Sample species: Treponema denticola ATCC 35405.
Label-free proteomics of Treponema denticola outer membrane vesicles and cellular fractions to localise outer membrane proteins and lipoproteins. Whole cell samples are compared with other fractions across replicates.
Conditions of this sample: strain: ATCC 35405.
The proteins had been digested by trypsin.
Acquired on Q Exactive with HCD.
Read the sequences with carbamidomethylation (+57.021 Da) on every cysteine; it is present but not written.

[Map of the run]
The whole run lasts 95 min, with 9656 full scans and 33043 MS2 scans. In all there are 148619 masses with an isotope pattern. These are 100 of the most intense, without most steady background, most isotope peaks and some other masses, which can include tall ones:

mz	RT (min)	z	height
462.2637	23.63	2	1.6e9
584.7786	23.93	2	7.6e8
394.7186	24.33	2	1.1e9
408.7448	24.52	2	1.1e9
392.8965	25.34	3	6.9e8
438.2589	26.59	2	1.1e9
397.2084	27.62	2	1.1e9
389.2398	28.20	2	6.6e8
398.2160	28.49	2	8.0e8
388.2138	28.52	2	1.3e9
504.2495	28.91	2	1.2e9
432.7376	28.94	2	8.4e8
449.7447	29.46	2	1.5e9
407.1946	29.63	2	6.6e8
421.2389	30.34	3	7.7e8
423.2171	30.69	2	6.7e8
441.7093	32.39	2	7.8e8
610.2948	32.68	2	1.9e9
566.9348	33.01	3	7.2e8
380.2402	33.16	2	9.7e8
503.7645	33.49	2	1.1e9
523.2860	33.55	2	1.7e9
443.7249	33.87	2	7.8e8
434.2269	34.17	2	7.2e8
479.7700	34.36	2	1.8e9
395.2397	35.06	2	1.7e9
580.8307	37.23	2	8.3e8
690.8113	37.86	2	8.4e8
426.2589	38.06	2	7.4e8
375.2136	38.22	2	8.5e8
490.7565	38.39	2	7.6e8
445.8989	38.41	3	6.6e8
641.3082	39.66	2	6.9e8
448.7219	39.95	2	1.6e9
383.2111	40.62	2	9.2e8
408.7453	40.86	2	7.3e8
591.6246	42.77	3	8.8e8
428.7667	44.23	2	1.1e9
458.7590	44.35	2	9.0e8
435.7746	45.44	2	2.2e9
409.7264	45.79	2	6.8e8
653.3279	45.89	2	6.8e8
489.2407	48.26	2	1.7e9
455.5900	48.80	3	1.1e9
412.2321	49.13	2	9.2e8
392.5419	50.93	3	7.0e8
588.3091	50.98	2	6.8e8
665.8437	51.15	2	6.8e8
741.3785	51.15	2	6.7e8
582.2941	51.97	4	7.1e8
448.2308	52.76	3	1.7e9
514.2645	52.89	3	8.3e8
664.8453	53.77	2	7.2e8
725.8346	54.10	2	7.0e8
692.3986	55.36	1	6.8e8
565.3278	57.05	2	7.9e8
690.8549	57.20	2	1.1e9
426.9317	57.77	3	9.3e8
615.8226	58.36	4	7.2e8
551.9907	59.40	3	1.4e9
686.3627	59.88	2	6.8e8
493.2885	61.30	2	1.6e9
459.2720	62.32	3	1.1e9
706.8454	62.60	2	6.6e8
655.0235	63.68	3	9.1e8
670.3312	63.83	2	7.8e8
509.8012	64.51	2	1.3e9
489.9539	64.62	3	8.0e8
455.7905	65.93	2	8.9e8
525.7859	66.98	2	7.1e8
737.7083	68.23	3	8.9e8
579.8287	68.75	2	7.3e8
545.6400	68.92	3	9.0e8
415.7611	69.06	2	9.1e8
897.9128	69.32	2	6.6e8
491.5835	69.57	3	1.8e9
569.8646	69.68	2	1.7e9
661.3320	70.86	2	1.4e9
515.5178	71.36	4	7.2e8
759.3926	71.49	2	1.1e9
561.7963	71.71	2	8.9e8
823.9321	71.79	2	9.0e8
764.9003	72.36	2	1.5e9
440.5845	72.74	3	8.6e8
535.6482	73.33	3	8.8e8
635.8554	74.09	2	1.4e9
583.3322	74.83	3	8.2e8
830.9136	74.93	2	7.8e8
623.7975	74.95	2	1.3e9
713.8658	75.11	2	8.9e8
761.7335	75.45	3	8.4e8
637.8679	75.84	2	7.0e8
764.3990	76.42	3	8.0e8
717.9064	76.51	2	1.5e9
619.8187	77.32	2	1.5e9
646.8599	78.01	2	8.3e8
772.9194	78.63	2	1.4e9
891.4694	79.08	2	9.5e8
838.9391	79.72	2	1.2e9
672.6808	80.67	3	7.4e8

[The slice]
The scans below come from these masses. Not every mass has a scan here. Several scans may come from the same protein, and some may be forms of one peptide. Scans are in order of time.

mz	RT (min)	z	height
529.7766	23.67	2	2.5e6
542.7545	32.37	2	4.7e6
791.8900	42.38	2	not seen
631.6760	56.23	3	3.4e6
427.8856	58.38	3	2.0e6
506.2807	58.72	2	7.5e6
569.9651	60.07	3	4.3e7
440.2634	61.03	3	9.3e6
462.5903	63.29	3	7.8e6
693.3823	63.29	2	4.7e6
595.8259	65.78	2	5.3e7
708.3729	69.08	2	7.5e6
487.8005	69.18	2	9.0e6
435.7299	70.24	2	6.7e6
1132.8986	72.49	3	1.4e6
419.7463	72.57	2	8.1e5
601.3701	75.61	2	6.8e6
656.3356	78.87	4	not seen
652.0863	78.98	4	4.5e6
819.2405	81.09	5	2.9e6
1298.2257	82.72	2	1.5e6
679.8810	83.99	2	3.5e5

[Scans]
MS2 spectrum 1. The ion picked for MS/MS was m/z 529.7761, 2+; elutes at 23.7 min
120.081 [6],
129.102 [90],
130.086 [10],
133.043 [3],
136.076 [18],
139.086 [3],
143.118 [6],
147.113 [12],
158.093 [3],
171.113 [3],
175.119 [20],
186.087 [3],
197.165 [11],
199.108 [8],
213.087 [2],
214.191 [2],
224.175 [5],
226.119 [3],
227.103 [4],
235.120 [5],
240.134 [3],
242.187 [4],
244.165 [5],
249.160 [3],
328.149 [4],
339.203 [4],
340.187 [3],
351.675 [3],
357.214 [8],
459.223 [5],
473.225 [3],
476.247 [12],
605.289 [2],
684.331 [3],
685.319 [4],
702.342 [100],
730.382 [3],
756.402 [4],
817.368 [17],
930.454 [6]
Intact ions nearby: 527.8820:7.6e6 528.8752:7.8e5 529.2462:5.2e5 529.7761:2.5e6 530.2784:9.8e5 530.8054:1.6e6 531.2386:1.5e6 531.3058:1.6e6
Peaks accounted for: 175.119: y1; 476.247: y4; 605.289: y5; 702.342: y6; 351.675: y6++; 817.368: y7; 930.454: y8; 242.187: b2; 357.214: b3; 158.093: y1-NH3; 459.223: y4-NH3; 684.331: y6-H2O; 685.319: y6-NH3; 224.175: b2-H2O; 339.203: b3-H2O; 340.187: b3-NH3; 214.191: a2; 199.108: int. PE-CO; 213.087: int. DP; 227.103: int. PE; 328.149: int. PET
Candidates, best first:
* KIDPETAER - firm, 99%
From: tRNA dimethylallyltransferase 1 (miaA1, Q73RN1)

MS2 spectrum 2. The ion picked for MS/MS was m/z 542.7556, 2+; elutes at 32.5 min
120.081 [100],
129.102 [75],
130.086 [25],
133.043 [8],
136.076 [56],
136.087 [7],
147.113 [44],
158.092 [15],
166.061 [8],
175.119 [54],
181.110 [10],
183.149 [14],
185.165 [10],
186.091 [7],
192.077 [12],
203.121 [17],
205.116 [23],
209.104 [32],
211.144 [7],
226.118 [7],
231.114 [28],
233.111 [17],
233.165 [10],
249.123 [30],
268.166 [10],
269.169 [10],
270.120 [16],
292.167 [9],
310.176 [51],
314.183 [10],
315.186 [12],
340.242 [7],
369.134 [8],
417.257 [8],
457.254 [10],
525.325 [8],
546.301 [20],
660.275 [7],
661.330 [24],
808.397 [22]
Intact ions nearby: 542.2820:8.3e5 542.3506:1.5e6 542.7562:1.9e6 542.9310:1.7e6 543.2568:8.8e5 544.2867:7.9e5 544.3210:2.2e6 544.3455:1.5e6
Peaks accounted for: 175.119: y1; 417.257: y3; 546.301: y4; 661.330: y5; 808.397: y6; 158.092: y1-NH3; 249.123: a2; 120.081: immonium F
Candidates, best first:
* EFFDENKR - good, 90%
From: tRNA dimethylallyltransferase 1 (miaA1, Q73RN1)

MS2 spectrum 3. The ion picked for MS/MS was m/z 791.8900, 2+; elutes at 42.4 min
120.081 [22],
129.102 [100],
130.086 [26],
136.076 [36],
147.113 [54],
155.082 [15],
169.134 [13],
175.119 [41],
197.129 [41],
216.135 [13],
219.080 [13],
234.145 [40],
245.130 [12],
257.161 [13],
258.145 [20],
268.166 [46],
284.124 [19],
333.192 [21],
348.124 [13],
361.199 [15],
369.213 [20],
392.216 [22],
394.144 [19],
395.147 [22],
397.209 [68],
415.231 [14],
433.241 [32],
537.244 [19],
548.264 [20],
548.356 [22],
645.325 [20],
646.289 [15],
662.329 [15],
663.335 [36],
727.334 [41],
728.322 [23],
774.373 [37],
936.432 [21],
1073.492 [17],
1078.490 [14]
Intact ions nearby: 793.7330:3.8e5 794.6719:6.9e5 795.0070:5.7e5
Peaks accounted for: 147.113: y1; 234.145: y2; 392.216: y4; 936.432: y9; 1073.492: y10; 537.244: y10++; 197.129: b2; 268.166: b3; 397.209: b4; 1078.490: b10; 129.102: y1-H2O; 130.086: y1-NH3; 216.135: y2-H2O; 169.134: a2; 369.213: a4
Candidates, best first:
* (+26)-LGAEIHNDDSLSASK - good, 90%
From: histidine kinase (TDE_2502, Q73JV9)

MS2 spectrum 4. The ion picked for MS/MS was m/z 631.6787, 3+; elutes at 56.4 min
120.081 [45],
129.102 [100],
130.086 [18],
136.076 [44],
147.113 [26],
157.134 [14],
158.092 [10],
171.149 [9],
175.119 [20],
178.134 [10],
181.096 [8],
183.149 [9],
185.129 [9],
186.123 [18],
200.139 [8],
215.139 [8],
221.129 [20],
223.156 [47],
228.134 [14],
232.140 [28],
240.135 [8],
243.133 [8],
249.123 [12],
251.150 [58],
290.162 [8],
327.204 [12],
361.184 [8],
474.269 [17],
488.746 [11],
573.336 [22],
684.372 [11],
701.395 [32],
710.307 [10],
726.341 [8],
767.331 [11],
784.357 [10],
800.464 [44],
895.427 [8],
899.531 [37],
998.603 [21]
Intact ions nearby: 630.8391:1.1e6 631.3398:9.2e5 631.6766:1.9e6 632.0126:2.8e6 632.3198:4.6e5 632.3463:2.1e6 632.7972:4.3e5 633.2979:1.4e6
Peaks accounted for: 175.119: y1; 232.140: y2; 361.184: y3; 181.096: y3++; 474.269: y4; 573.336: y5; 701.395: y6; 800.464: y7; 899.531: y8; 998.603: y9; 251.150: b2; 710.307: b6; 767.331: b7; 895.427: b8; 158.092: y1-NH3; 684.372: y6-NH3; 488.746: b9-H2O++; 223.156: a2; 186.123: int. GK; 200.139: int. VQ-CO; 215.139: int. LT; 228.134: int. VQ; 243.133: int. IE; 327.204: int. VVQ
Candidates, best first:
* HLTNEDGKVVVQVIEGR - firm, 99%
From: Lipoprotein (TDE_0940, Q73P59)

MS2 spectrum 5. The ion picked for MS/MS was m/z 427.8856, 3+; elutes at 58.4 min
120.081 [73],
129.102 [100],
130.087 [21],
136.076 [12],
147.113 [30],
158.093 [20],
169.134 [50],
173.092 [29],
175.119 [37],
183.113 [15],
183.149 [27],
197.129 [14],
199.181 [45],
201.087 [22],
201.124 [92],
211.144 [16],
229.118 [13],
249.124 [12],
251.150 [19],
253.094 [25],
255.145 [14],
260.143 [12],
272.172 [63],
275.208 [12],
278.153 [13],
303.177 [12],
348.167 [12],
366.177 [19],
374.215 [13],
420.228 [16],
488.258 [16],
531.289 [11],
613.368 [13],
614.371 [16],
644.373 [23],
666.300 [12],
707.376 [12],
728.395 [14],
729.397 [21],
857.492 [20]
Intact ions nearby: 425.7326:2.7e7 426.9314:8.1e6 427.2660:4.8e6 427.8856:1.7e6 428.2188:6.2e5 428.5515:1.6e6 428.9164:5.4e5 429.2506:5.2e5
Peaks accounted for: 147.113: y1; 278.153: y2; 420.228: y4; 251.150: b2; 666.300: b5; 129.102: y1-H2O; 130.087: y1-NH3; 260.143: y2-H2O
Candidates, best first:
* LHWDNPVAAMK - good, 85%
* none of these - speculative, 15%
From: Membrane protein, putative (TDE_1688, Q73M23)

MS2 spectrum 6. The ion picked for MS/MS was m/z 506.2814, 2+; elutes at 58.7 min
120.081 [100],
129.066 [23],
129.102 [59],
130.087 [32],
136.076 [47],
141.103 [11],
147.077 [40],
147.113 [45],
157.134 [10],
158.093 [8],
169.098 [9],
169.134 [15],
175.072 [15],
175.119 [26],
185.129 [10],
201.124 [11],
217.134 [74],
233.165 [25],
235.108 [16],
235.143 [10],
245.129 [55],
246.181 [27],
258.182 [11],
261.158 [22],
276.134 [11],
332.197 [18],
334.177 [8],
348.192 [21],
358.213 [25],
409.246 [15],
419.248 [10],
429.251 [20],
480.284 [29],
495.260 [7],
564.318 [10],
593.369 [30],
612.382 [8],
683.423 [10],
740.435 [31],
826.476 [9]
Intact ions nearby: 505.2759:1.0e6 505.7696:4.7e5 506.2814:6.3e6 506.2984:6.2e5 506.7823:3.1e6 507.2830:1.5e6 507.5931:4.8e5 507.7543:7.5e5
Peaks accounted for: 147.113: y1; 246.181: y2; 409.246: y3; 480.284: y4; 593.369: y5; 740.435: y6; 419.248: y7++; 175.072: b2; 129.102: y1-H2O; 130.087: y1-NH3; 147.077: a2; 157.134: int. IA-CO; 185.129: int. IA; 217.134: int. PF-CO; 233.165: int. FI-CO; 235.108: int. AY; 245.129: int. PF; 261.158: int. FI; 332.197: int. FIA; 334.177: int. AYV; 348.192: int. IAY; 358.213: int. PFI; 429.251: int. PFIA; 495.260: int. FIAY; 120.081: immonium F; 136.076: immonium Y
Candidates, best first:
* SSPFIAYVK - firm, 99%
From: Membrane protein, putative (TDE_1688, Q73M23)

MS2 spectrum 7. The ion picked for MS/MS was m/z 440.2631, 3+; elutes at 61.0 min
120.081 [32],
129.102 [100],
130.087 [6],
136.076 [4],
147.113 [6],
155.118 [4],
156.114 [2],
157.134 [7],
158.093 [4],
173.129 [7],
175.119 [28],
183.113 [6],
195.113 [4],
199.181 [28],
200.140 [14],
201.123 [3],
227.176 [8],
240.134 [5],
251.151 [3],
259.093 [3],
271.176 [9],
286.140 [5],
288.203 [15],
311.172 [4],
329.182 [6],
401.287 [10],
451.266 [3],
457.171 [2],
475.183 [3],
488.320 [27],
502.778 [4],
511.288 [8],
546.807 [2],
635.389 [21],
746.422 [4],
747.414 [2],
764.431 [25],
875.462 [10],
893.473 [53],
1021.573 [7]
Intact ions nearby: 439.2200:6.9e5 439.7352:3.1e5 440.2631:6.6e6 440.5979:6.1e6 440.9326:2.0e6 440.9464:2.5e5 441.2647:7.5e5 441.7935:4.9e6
Peaks accounted for: 175.119: y1; 288.203: y2; 401.287: y3; 488.320: y4; 635.389: y5; 764.431: y6; 893.473: y7; 1021.573: y8; 511.288: y8++; 546.807: y9++; 227.176: b2; 158.093: y1-NH3; 271.176: y2-NH3; 746.422: y6-H2O; 875.462: y7-H2O; 502.778: y8-NH3++; 199.181: a2; 173.129: int. SI-CO; 183.113: int. SI-H2O; 200.140: int. AK; 201.123: int. SI; 259.093: int. EE; 311.172: int. AKE-H2O; 329.182: int. AKE; 120.081: immonium F
Candidates, best first:
* LLAKEEFSIIR - firm, 99%
From: Lipoprotein (TDE_0940, Q73P59)

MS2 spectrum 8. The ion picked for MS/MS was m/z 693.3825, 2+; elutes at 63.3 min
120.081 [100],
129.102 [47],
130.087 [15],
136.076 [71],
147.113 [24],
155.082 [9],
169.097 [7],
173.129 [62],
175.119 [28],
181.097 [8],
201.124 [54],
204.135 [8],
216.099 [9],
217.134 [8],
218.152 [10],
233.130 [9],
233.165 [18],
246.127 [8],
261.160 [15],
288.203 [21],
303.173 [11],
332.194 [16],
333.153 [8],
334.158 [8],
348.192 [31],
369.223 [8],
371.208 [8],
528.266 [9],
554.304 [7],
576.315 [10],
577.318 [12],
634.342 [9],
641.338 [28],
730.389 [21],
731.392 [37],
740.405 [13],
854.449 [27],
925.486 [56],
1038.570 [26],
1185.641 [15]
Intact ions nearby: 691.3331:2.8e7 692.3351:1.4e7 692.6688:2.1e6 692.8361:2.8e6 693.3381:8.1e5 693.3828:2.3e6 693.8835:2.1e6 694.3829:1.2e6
Peaks accounted for: 175.119: y1; 288.203: y2; 554.304: y4; 641.338: y5; 740.405: y6; 854.449: y7; 925.486: y8; 1038.570: y9; 1185.641: y10; 201.124: b2; 348.192: b3; 173.129: a2; 233.165: int. LF-CO; 261.160: int. LF; 120.081: immonium F
Candidates, best first:
* SLFLANVSHEIR - firm, 99%
From: histidine kinase (TDE_2502, Q73JV9)

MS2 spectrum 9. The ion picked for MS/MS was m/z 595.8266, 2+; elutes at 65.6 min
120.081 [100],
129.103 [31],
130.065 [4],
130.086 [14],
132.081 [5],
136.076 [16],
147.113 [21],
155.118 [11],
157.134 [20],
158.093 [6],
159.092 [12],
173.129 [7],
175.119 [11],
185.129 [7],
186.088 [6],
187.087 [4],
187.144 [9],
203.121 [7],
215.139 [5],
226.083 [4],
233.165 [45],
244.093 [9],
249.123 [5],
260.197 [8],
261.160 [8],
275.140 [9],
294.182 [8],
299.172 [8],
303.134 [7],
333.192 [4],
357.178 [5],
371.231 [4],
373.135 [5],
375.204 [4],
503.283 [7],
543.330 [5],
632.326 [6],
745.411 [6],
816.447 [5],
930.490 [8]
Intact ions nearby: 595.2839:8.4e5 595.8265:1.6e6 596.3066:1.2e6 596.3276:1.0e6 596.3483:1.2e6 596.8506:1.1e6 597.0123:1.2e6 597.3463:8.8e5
Peaks accounted for: 147.113: y1; 260.197: y2; 503.283: y4; 632.326: y5; 745.411: y6; 816.447: y7; 930.490: y8; 261.160: b2; 375.204: b3; 129.103: y1-H2O; 130.086: y1-NH3; 371.231: y3-H2O; 233.165: a2; 157.134: int. AL-CO; 158.093: int. NA-CO; 185.129: int. AL; 186.088: int. NA; 226.083: int. EN-H2O; 244.093: int. EN; 299.172: int. INA; 357.178: int. LEN; 373.135: int. ENE; 120.081: immonium F
Candidates, best first:
* FINALENELK - firm, 99%
From: Factor H binding protein B domain-containing protein (TDE_0108, Q73RI0)

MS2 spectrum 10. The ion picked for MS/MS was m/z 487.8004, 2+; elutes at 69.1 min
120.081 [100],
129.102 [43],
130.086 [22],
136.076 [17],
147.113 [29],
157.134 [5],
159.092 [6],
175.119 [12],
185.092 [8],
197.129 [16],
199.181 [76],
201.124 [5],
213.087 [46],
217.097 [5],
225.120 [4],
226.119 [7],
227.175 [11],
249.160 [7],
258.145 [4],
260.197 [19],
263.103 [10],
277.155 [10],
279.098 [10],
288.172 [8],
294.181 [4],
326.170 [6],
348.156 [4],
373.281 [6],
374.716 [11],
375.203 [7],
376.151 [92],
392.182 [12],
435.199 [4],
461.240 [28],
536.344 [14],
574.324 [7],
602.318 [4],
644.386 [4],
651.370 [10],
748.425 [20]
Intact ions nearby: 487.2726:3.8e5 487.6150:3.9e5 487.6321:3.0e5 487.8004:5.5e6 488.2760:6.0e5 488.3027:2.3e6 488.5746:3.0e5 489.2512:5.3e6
Peaks accounted for: 147.113: y1; 260.197: y2; 373.281: y3; 536.344: y4; 651.370: y5; 748.425: y6; 374.716: y6++; 227.175: b2; 602.318: b5; 129.102: y1-H2O; 130.086: y1-NH3; 199.181: a2; 574.324: a5; 326.170: int. LPD; 376.151: int. PDY; 392.182: int. DYL; 136.076: immonium Y
Candidates, best first:
* LLPDYLIK - firm, 99%
From: histidine kinase (TDE_2502, Q73JV9)

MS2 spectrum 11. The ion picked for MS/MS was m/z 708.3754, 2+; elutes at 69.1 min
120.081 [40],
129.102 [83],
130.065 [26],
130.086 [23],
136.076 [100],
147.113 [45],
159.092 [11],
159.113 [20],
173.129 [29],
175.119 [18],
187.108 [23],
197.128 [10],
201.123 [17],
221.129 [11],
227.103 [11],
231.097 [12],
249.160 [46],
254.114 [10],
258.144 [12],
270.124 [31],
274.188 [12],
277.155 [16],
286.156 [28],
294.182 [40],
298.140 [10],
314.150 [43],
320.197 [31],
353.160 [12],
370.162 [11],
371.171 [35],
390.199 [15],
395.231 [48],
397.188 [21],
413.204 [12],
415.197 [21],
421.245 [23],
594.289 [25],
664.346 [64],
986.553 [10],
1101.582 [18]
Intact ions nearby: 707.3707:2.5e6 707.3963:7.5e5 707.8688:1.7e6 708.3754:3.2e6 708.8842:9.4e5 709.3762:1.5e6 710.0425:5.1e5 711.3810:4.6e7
Peaks accounted for: 147.113: y1; 390.199: y3; 594.289: y5; 277.155: b2; 129.102: y1-H2O; 130.086: y1-NH3; 258.144: y2-H2O; 249.160: a2; 120.081: immonium F; 136.076: immonium Y
Candidates, best first:
* LYTESLIGFNEK selected as M+2 - tentative, 50%
* none of these - tentative, 50%
From: Membrane protein, putative (TDE_1688, Q73M23), if the peptide is right

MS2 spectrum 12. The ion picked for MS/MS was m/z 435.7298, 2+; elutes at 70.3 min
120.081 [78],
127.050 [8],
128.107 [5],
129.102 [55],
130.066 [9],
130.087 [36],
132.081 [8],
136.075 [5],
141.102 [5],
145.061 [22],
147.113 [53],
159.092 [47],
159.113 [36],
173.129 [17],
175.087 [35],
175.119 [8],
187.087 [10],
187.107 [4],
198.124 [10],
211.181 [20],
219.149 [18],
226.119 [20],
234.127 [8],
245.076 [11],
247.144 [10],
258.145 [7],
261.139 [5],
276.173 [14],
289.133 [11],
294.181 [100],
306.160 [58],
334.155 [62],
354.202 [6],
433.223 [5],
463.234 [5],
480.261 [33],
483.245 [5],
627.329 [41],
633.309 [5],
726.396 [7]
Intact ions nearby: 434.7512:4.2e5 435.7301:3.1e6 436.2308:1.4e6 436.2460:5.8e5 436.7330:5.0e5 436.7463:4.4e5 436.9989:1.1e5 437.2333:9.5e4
Peaks accounted for: 147.113: y1; 294.181: y2; 480.261: y3; 627.329: y4; 726.396: y5; 145.061: b2; 129.102: y1-H2O; 130.087: y1-NH3; 276.173: y2-H2O; 463.234: y3-NH3; 127.050: b2-H2O; 226.119: b3-H2O; 159.113: int. SV-CO; 187.107: int. SV; 219.149: int. VF-CO; 247.144: int. VF; 306.160: int. FW-CO; 334.155: int. FW; 433.223: int. VFW; 120.081: immonium F; 159.092: immonium W
Candidates, best first:
* GSVFWFK - good, 90%
From: histidine kinase (TDE_2502, Q73JV9)

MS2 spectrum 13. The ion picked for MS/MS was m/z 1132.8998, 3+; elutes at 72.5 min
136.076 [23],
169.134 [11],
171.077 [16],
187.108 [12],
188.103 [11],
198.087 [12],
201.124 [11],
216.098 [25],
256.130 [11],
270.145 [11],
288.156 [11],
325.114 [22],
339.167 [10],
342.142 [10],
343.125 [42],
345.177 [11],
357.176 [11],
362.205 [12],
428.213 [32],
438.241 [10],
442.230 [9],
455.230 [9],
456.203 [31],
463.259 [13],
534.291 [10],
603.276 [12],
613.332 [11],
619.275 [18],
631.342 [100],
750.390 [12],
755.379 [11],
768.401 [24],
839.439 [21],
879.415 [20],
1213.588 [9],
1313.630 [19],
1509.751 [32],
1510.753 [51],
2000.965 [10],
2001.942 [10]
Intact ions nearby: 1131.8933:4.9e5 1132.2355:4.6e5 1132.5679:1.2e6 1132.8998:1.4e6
Peaks accounted for: none made
Candidates, best first: unidentified

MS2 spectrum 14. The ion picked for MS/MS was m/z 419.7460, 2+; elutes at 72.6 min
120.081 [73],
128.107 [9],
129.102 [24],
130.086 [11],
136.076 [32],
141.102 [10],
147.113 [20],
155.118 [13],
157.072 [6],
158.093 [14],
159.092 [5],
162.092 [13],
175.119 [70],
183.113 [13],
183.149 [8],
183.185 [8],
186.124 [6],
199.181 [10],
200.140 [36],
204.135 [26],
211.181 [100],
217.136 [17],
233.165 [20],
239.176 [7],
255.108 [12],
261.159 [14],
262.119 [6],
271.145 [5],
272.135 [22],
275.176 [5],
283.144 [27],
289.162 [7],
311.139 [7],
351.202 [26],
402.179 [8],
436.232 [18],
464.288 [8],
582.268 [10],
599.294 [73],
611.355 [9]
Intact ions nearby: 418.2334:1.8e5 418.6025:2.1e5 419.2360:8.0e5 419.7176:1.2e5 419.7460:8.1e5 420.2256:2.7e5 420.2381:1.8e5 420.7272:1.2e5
Peaks accounted for: 147.113: y1; 204.135: y2; 351.202: y3; 464.288: y4; 611.355: y5; 129.102: y1-H2O; 130.086: y1-NH3; 186.124: y2-H2O; 200.140: a2; 120.081: immonium F
Candidates, best first:
* NIFLFGK - good, 90%
From: Potassium uptake protein, TrkH family (TDE_0312, Q73QY1)

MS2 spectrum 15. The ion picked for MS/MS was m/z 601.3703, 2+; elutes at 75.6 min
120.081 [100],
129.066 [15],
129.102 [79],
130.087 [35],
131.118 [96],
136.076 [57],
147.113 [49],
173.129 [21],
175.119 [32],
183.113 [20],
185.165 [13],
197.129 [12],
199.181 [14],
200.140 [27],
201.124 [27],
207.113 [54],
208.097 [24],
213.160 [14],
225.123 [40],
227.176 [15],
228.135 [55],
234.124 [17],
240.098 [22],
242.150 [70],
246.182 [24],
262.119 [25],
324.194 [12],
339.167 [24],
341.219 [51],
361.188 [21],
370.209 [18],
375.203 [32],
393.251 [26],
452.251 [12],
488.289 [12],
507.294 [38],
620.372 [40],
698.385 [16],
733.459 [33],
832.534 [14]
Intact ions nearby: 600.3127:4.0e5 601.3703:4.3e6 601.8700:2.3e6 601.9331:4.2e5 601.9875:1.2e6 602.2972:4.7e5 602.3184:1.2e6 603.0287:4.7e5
Peaks accounted for: 147.113: y1; 246.182: y2; 393.251: y3; 507.294: y4; 620.372: y5; 733.459: y6; 832.534: y7; 242.150: b2; 370.209: b3; 129.102: y1-H2O; 130.087: y1-NH3; 225.123: b2-NH3; 452.251: b4-NH3; 341.219: int. QVL; 361.188: int. NFV; 375.203: int. LNF; 488.289: int. LLNF; 120.081: immonium F
Candidates, best first:
* LQQVLLNFVK - firm, 99%
From: histidine kinase (TDE_2502, Q73JV9)

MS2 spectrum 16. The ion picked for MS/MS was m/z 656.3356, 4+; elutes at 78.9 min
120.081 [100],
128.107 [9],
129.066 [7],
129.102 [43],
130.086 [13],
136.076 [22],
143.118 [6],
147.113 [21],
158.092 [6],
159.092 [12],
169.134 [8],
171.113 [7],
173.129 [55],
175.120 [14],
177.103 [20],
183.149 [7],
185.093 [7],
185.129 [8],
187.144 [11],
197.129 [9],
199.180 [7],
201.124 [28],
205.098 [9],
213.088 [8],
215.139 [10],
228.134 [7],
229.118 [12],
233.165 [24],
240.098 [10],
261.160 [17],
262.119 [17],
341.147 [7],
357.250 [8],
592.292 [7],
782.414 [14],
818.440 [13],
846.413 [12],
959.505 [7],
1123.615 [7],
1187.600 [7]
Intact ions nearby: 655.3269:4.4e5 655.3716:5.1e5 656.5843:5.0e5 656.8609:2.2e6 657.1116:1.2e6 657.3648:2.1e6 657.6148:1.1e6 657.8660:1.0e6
Peaks accounted for: 147.113: y1; 846.413: y7; 959.505: y8; 1187.600: y10; 201.124: b2; 129.102: y1-H2O; 130.086: y1-NH3; 782.414: y7-CH4SO; 1123.615: y10-CH4SO; 173.129: a2; 120.081: immonium F
Candidates, best first:
* TVFNLTDSVEQTVDLISM(ox)EAHKK selected as M+1 - tentative, 60%
* none of these - tentative, 40%
From: histidine kinase (TDE_2502, Q73JV9), if the peptide is right

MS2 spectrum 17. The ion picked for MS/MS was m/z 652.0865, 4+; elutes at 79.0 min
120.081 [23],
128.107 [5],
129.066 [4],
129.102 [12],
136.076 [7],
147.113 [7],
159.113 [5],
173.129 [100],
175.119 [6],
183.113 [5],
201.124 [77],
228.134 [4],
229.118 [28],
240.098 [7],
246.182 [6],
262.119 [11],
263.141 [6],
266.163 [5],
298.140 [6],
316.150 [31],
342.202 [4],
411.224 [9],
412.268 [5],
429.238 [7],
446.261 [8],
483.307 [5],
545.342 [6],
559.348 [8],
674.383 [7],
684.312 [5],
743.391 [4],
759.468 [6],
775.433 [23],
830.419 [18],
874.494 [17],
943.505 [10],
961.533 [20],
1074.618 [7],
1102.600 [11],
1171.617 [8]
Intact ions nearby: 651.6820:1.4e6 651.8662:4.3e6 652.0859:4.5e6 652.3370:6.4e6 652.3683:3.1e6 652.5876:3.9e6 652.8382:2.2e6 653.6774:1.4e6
Peaks accounted for: 147.113: y1; 412.268: y3; 483.307: y4; 743.391: y6; 830.419: y7; 943.505: y8; 1171.617: y10; 201.124: b2; 129.102: y1-H2O; 183.113: b2-H2O; 173.129: a2; 228.134: int. NL; 229.118: int. VE; 262.119: int. FN; 266.163: int. HK; 298.140: int. SVE-H2O; 316.150: int. SVE; 342.202: int. DLI; 429.238: int. TVDL; 120.081: immonium F
Candidates, best first:
* TVFNLTDSVEQTVDLISMEAHKK - good, 90%
From: histidine kinase (TDE_2502, Q73JV9)

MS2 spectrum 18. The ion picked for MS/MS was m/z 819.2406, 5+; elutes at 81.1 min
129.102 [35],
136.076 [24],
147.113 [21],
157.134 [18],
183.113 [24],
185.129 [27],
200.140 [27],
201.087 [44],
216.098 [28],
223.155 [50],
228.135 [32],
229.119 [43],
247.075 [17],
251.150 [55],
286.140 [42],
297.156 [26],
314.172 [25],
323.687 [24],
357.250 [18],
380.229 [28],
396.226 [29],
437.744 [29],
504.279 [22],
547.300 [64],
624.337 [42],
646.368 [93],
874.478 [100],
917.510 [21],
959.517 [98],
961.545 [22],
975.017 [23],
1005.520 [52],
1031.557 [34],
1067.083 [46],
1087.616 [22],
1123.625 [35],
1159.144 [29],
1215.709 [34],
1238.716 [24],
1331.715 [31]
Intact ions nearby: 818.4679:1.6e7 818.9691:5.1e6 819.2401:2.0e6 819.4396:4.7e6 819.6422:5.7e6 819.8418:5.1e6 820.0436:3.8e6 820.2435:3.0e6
Peaks accounted for: 147.113: y1; 504.279: y5; 959.517: y10; 1087.616: y11; 1215.709: y12; 917.510: y17++; 975.017: y18++; 1031.557: y19++; 1067.083: y20++; 1123.625: y21++; 1159.144: y22++; 251.150: b2; 547.300: b6; 646.368: b7; 323.687: b7++; 380.229: b8++; 874.478: b9; 437.744: b9++; 1005.520: b10; 129.102: y1-H2O; 223.155: a2; 157.134: int. LA-CO; 185.129: int. LA; 200.140: int. IN-CO; 201.087: int. AE; 216.098: int. NT; 228.135: int. IN; 229.119: int. ID; 247.075: int. DM; 297.156: int. PAGA; 314.172: int. LAE; 396.226: int. PAGAV; 136.076: immonium Y
Candidates, best first:
* HIPAGAVIDMLAEINTEALALDYQIVDKKPGTSIAQGTK - good, 90%
From: Factor H binding protein B domain-containing protein (TDE_0108, Q73RI0)

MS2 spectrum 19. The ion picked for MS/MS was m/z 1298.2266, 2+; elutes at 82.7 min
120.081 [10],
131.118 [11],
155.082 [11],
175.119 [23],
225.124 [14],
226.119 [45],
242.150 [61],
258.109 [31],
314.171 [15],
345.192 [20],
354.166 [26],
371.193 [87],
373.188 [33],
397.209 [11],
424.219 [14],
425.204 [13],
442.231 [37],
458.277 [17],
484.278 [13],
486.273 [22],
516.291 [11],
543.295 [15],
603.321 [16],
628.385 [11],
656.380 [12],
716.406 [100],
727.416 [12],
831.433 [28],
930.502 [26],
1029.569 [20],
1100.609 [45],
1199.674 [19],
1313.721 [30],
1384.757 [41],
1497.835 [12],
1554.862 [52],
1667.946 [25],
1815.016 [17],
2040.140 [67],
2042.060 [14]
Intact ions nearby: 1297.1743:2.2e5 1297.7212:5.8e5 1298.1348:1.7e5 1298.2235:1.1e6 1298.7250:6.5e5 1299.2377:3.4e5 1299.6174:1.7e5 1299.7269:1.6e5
Peaks accounted for: none made
Candidates, best first: not identified

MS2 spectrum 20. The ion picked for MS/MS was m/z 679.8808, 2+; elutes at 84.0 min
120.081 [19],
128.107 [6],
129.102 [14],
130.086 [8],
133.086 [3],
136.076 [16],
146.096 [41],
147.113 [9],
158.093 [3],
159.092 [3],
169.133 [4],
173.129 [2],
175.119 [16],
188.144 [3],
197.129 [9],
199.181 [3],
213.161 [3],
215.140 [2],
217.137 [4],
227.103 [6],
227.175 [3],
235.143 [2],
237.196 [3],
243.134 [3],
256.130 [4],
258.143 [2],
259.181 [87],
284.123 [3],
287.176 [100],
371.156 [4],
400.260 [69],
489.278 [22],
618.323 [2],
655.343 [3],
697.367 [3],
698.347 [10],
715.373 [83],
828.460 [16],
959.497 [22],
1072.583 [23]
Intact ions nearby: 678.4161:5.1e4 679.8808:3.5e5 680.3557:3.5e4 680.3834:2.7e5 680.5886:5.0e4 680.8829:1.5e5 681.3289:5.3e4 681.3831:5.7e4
Peaks accounted for: 175.119: y1; 489.278: y5; 618.323: y6; 715.373: y7; 828.460: y8; 959.497: y9; 1072.583: y10; 287.176: b2; 400.260: b3; 158.093: y1-NH3; 697.367: y7-H2O; 698.347: y7-NH3; 259.181: a2; 227.103: int. PE; 258.143: int. GSL; 284.123: int. PEG; 371.156: int. PEGS; 120.081: immonium F
Candidates, best first:
* (+26)-LFLMIPEGSLGR - good, 85%
* none of these - speculative, 15%
From: histidine kinase (TDE_2502, Q73JV9)

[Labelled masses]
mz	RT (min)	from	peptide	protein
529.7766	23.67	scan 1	KIDPETAER	miaA1
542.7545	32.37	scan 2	EFFDENKR	miaA1
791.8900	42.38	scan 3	(+26)-LGAEIHNDDSLSASK	histidine kinase (Q73JV9)
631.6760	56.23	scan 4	HLTNEDGKVVVQVIEGR	Lipoprotein (Q73P59)
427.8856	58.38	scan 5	LHWDNPVAAMK	Membrane protein, putative (Q73M23)
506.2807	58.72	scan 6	SSPFIAYVK	Membrane protein, putative (Q73M23)
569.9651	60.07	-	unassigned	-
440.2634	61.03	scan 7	LLAKEEFSIIR	Lipoprotein (Q73P59)
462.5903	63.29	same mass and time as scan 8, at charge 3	SLFLANVSHEIR	histidine kinase (Q73JV9)
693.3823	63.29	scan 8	SLFLANVSHEIR	histidine kinase (Q73JV9)
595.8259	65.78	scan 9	FINALENELK	Factor H binding protein B domain-containing protein (Q73RI0)
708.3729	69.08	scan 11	LYTESLIGFNEK selected as M+2 (uncertain)	Membrane protein, putative (Q73M23), if the peptide is right
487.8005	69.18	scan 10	LLPDYLIK	histidine kinase (Q73JV9)
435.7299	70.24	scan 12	GSVFWFK	histidine kinase (Q73JV9)
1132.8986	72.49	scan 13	unassigned	-
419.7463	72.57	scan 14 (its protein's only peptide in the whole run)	NIFLFGK	Potassium uptake protein, TrkH family (Q73QY1) (rests on one peptide)
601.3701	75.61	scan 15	LQQVLLNFVK	histidine kinase (Q73JV9)
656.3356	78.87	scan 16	TVFNLTDSVEQTVDLISM(ox)EAHKK selected as M+1 (uncertain)	histidine kinase (Q73JV9), if the peptide is right
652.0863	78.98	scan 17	TVFNLTDSVEQTVDLISMEAHKK	histidine kinase (Q73JV9)
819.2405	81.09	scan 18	HIPAGAVIDMLAEINTEALALDYQIVDKKPGTSIAQGTK	Factor H binding protein B domain-containing protein (Q73RI0)
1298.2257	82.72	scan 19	unassigned	-
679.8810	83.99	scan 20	(+26)-LFLMIPEGSLGR	histidine kinase (Q73JV9)

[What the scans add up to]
- Scans 1 and 2: 2 peptides of tRNA dimethylallyltransferase 1 (miaA1, Q73RN1). These scans cover residues 159-167 and 259-266 of its 328 residues.
- Scans 3, 8, 10, 12, 15, 17 and 20: 7 peptides of histidine kinase (TDE_2502, Q73JV9). These scans cover residues 43-50, 145-156, 215-237, 260-269, 367-373 and 461-487 of its 676 residues. Scan 16 may belong here too.
- Scans 4 and 7: 2 peptides of Lipoprotein (TDE_0940, Q73P59). These scans cover residues 58-74 and 93-103 of its 139 residues.
- Scans 5 and 6: 2 peptides of Membrane protein, putative (TDE_1688, Q73M23). These scans cover residues 324-332 and 490-500 of its 566 residues. Scan 11 may belong here too.
- Scans 9 and 18: 2 peptides of Factor H binding protein B domain-containing protein (TDE_0108, Q73RI0). These scans cover residues 38-47 and 50-88 of its 102 residues.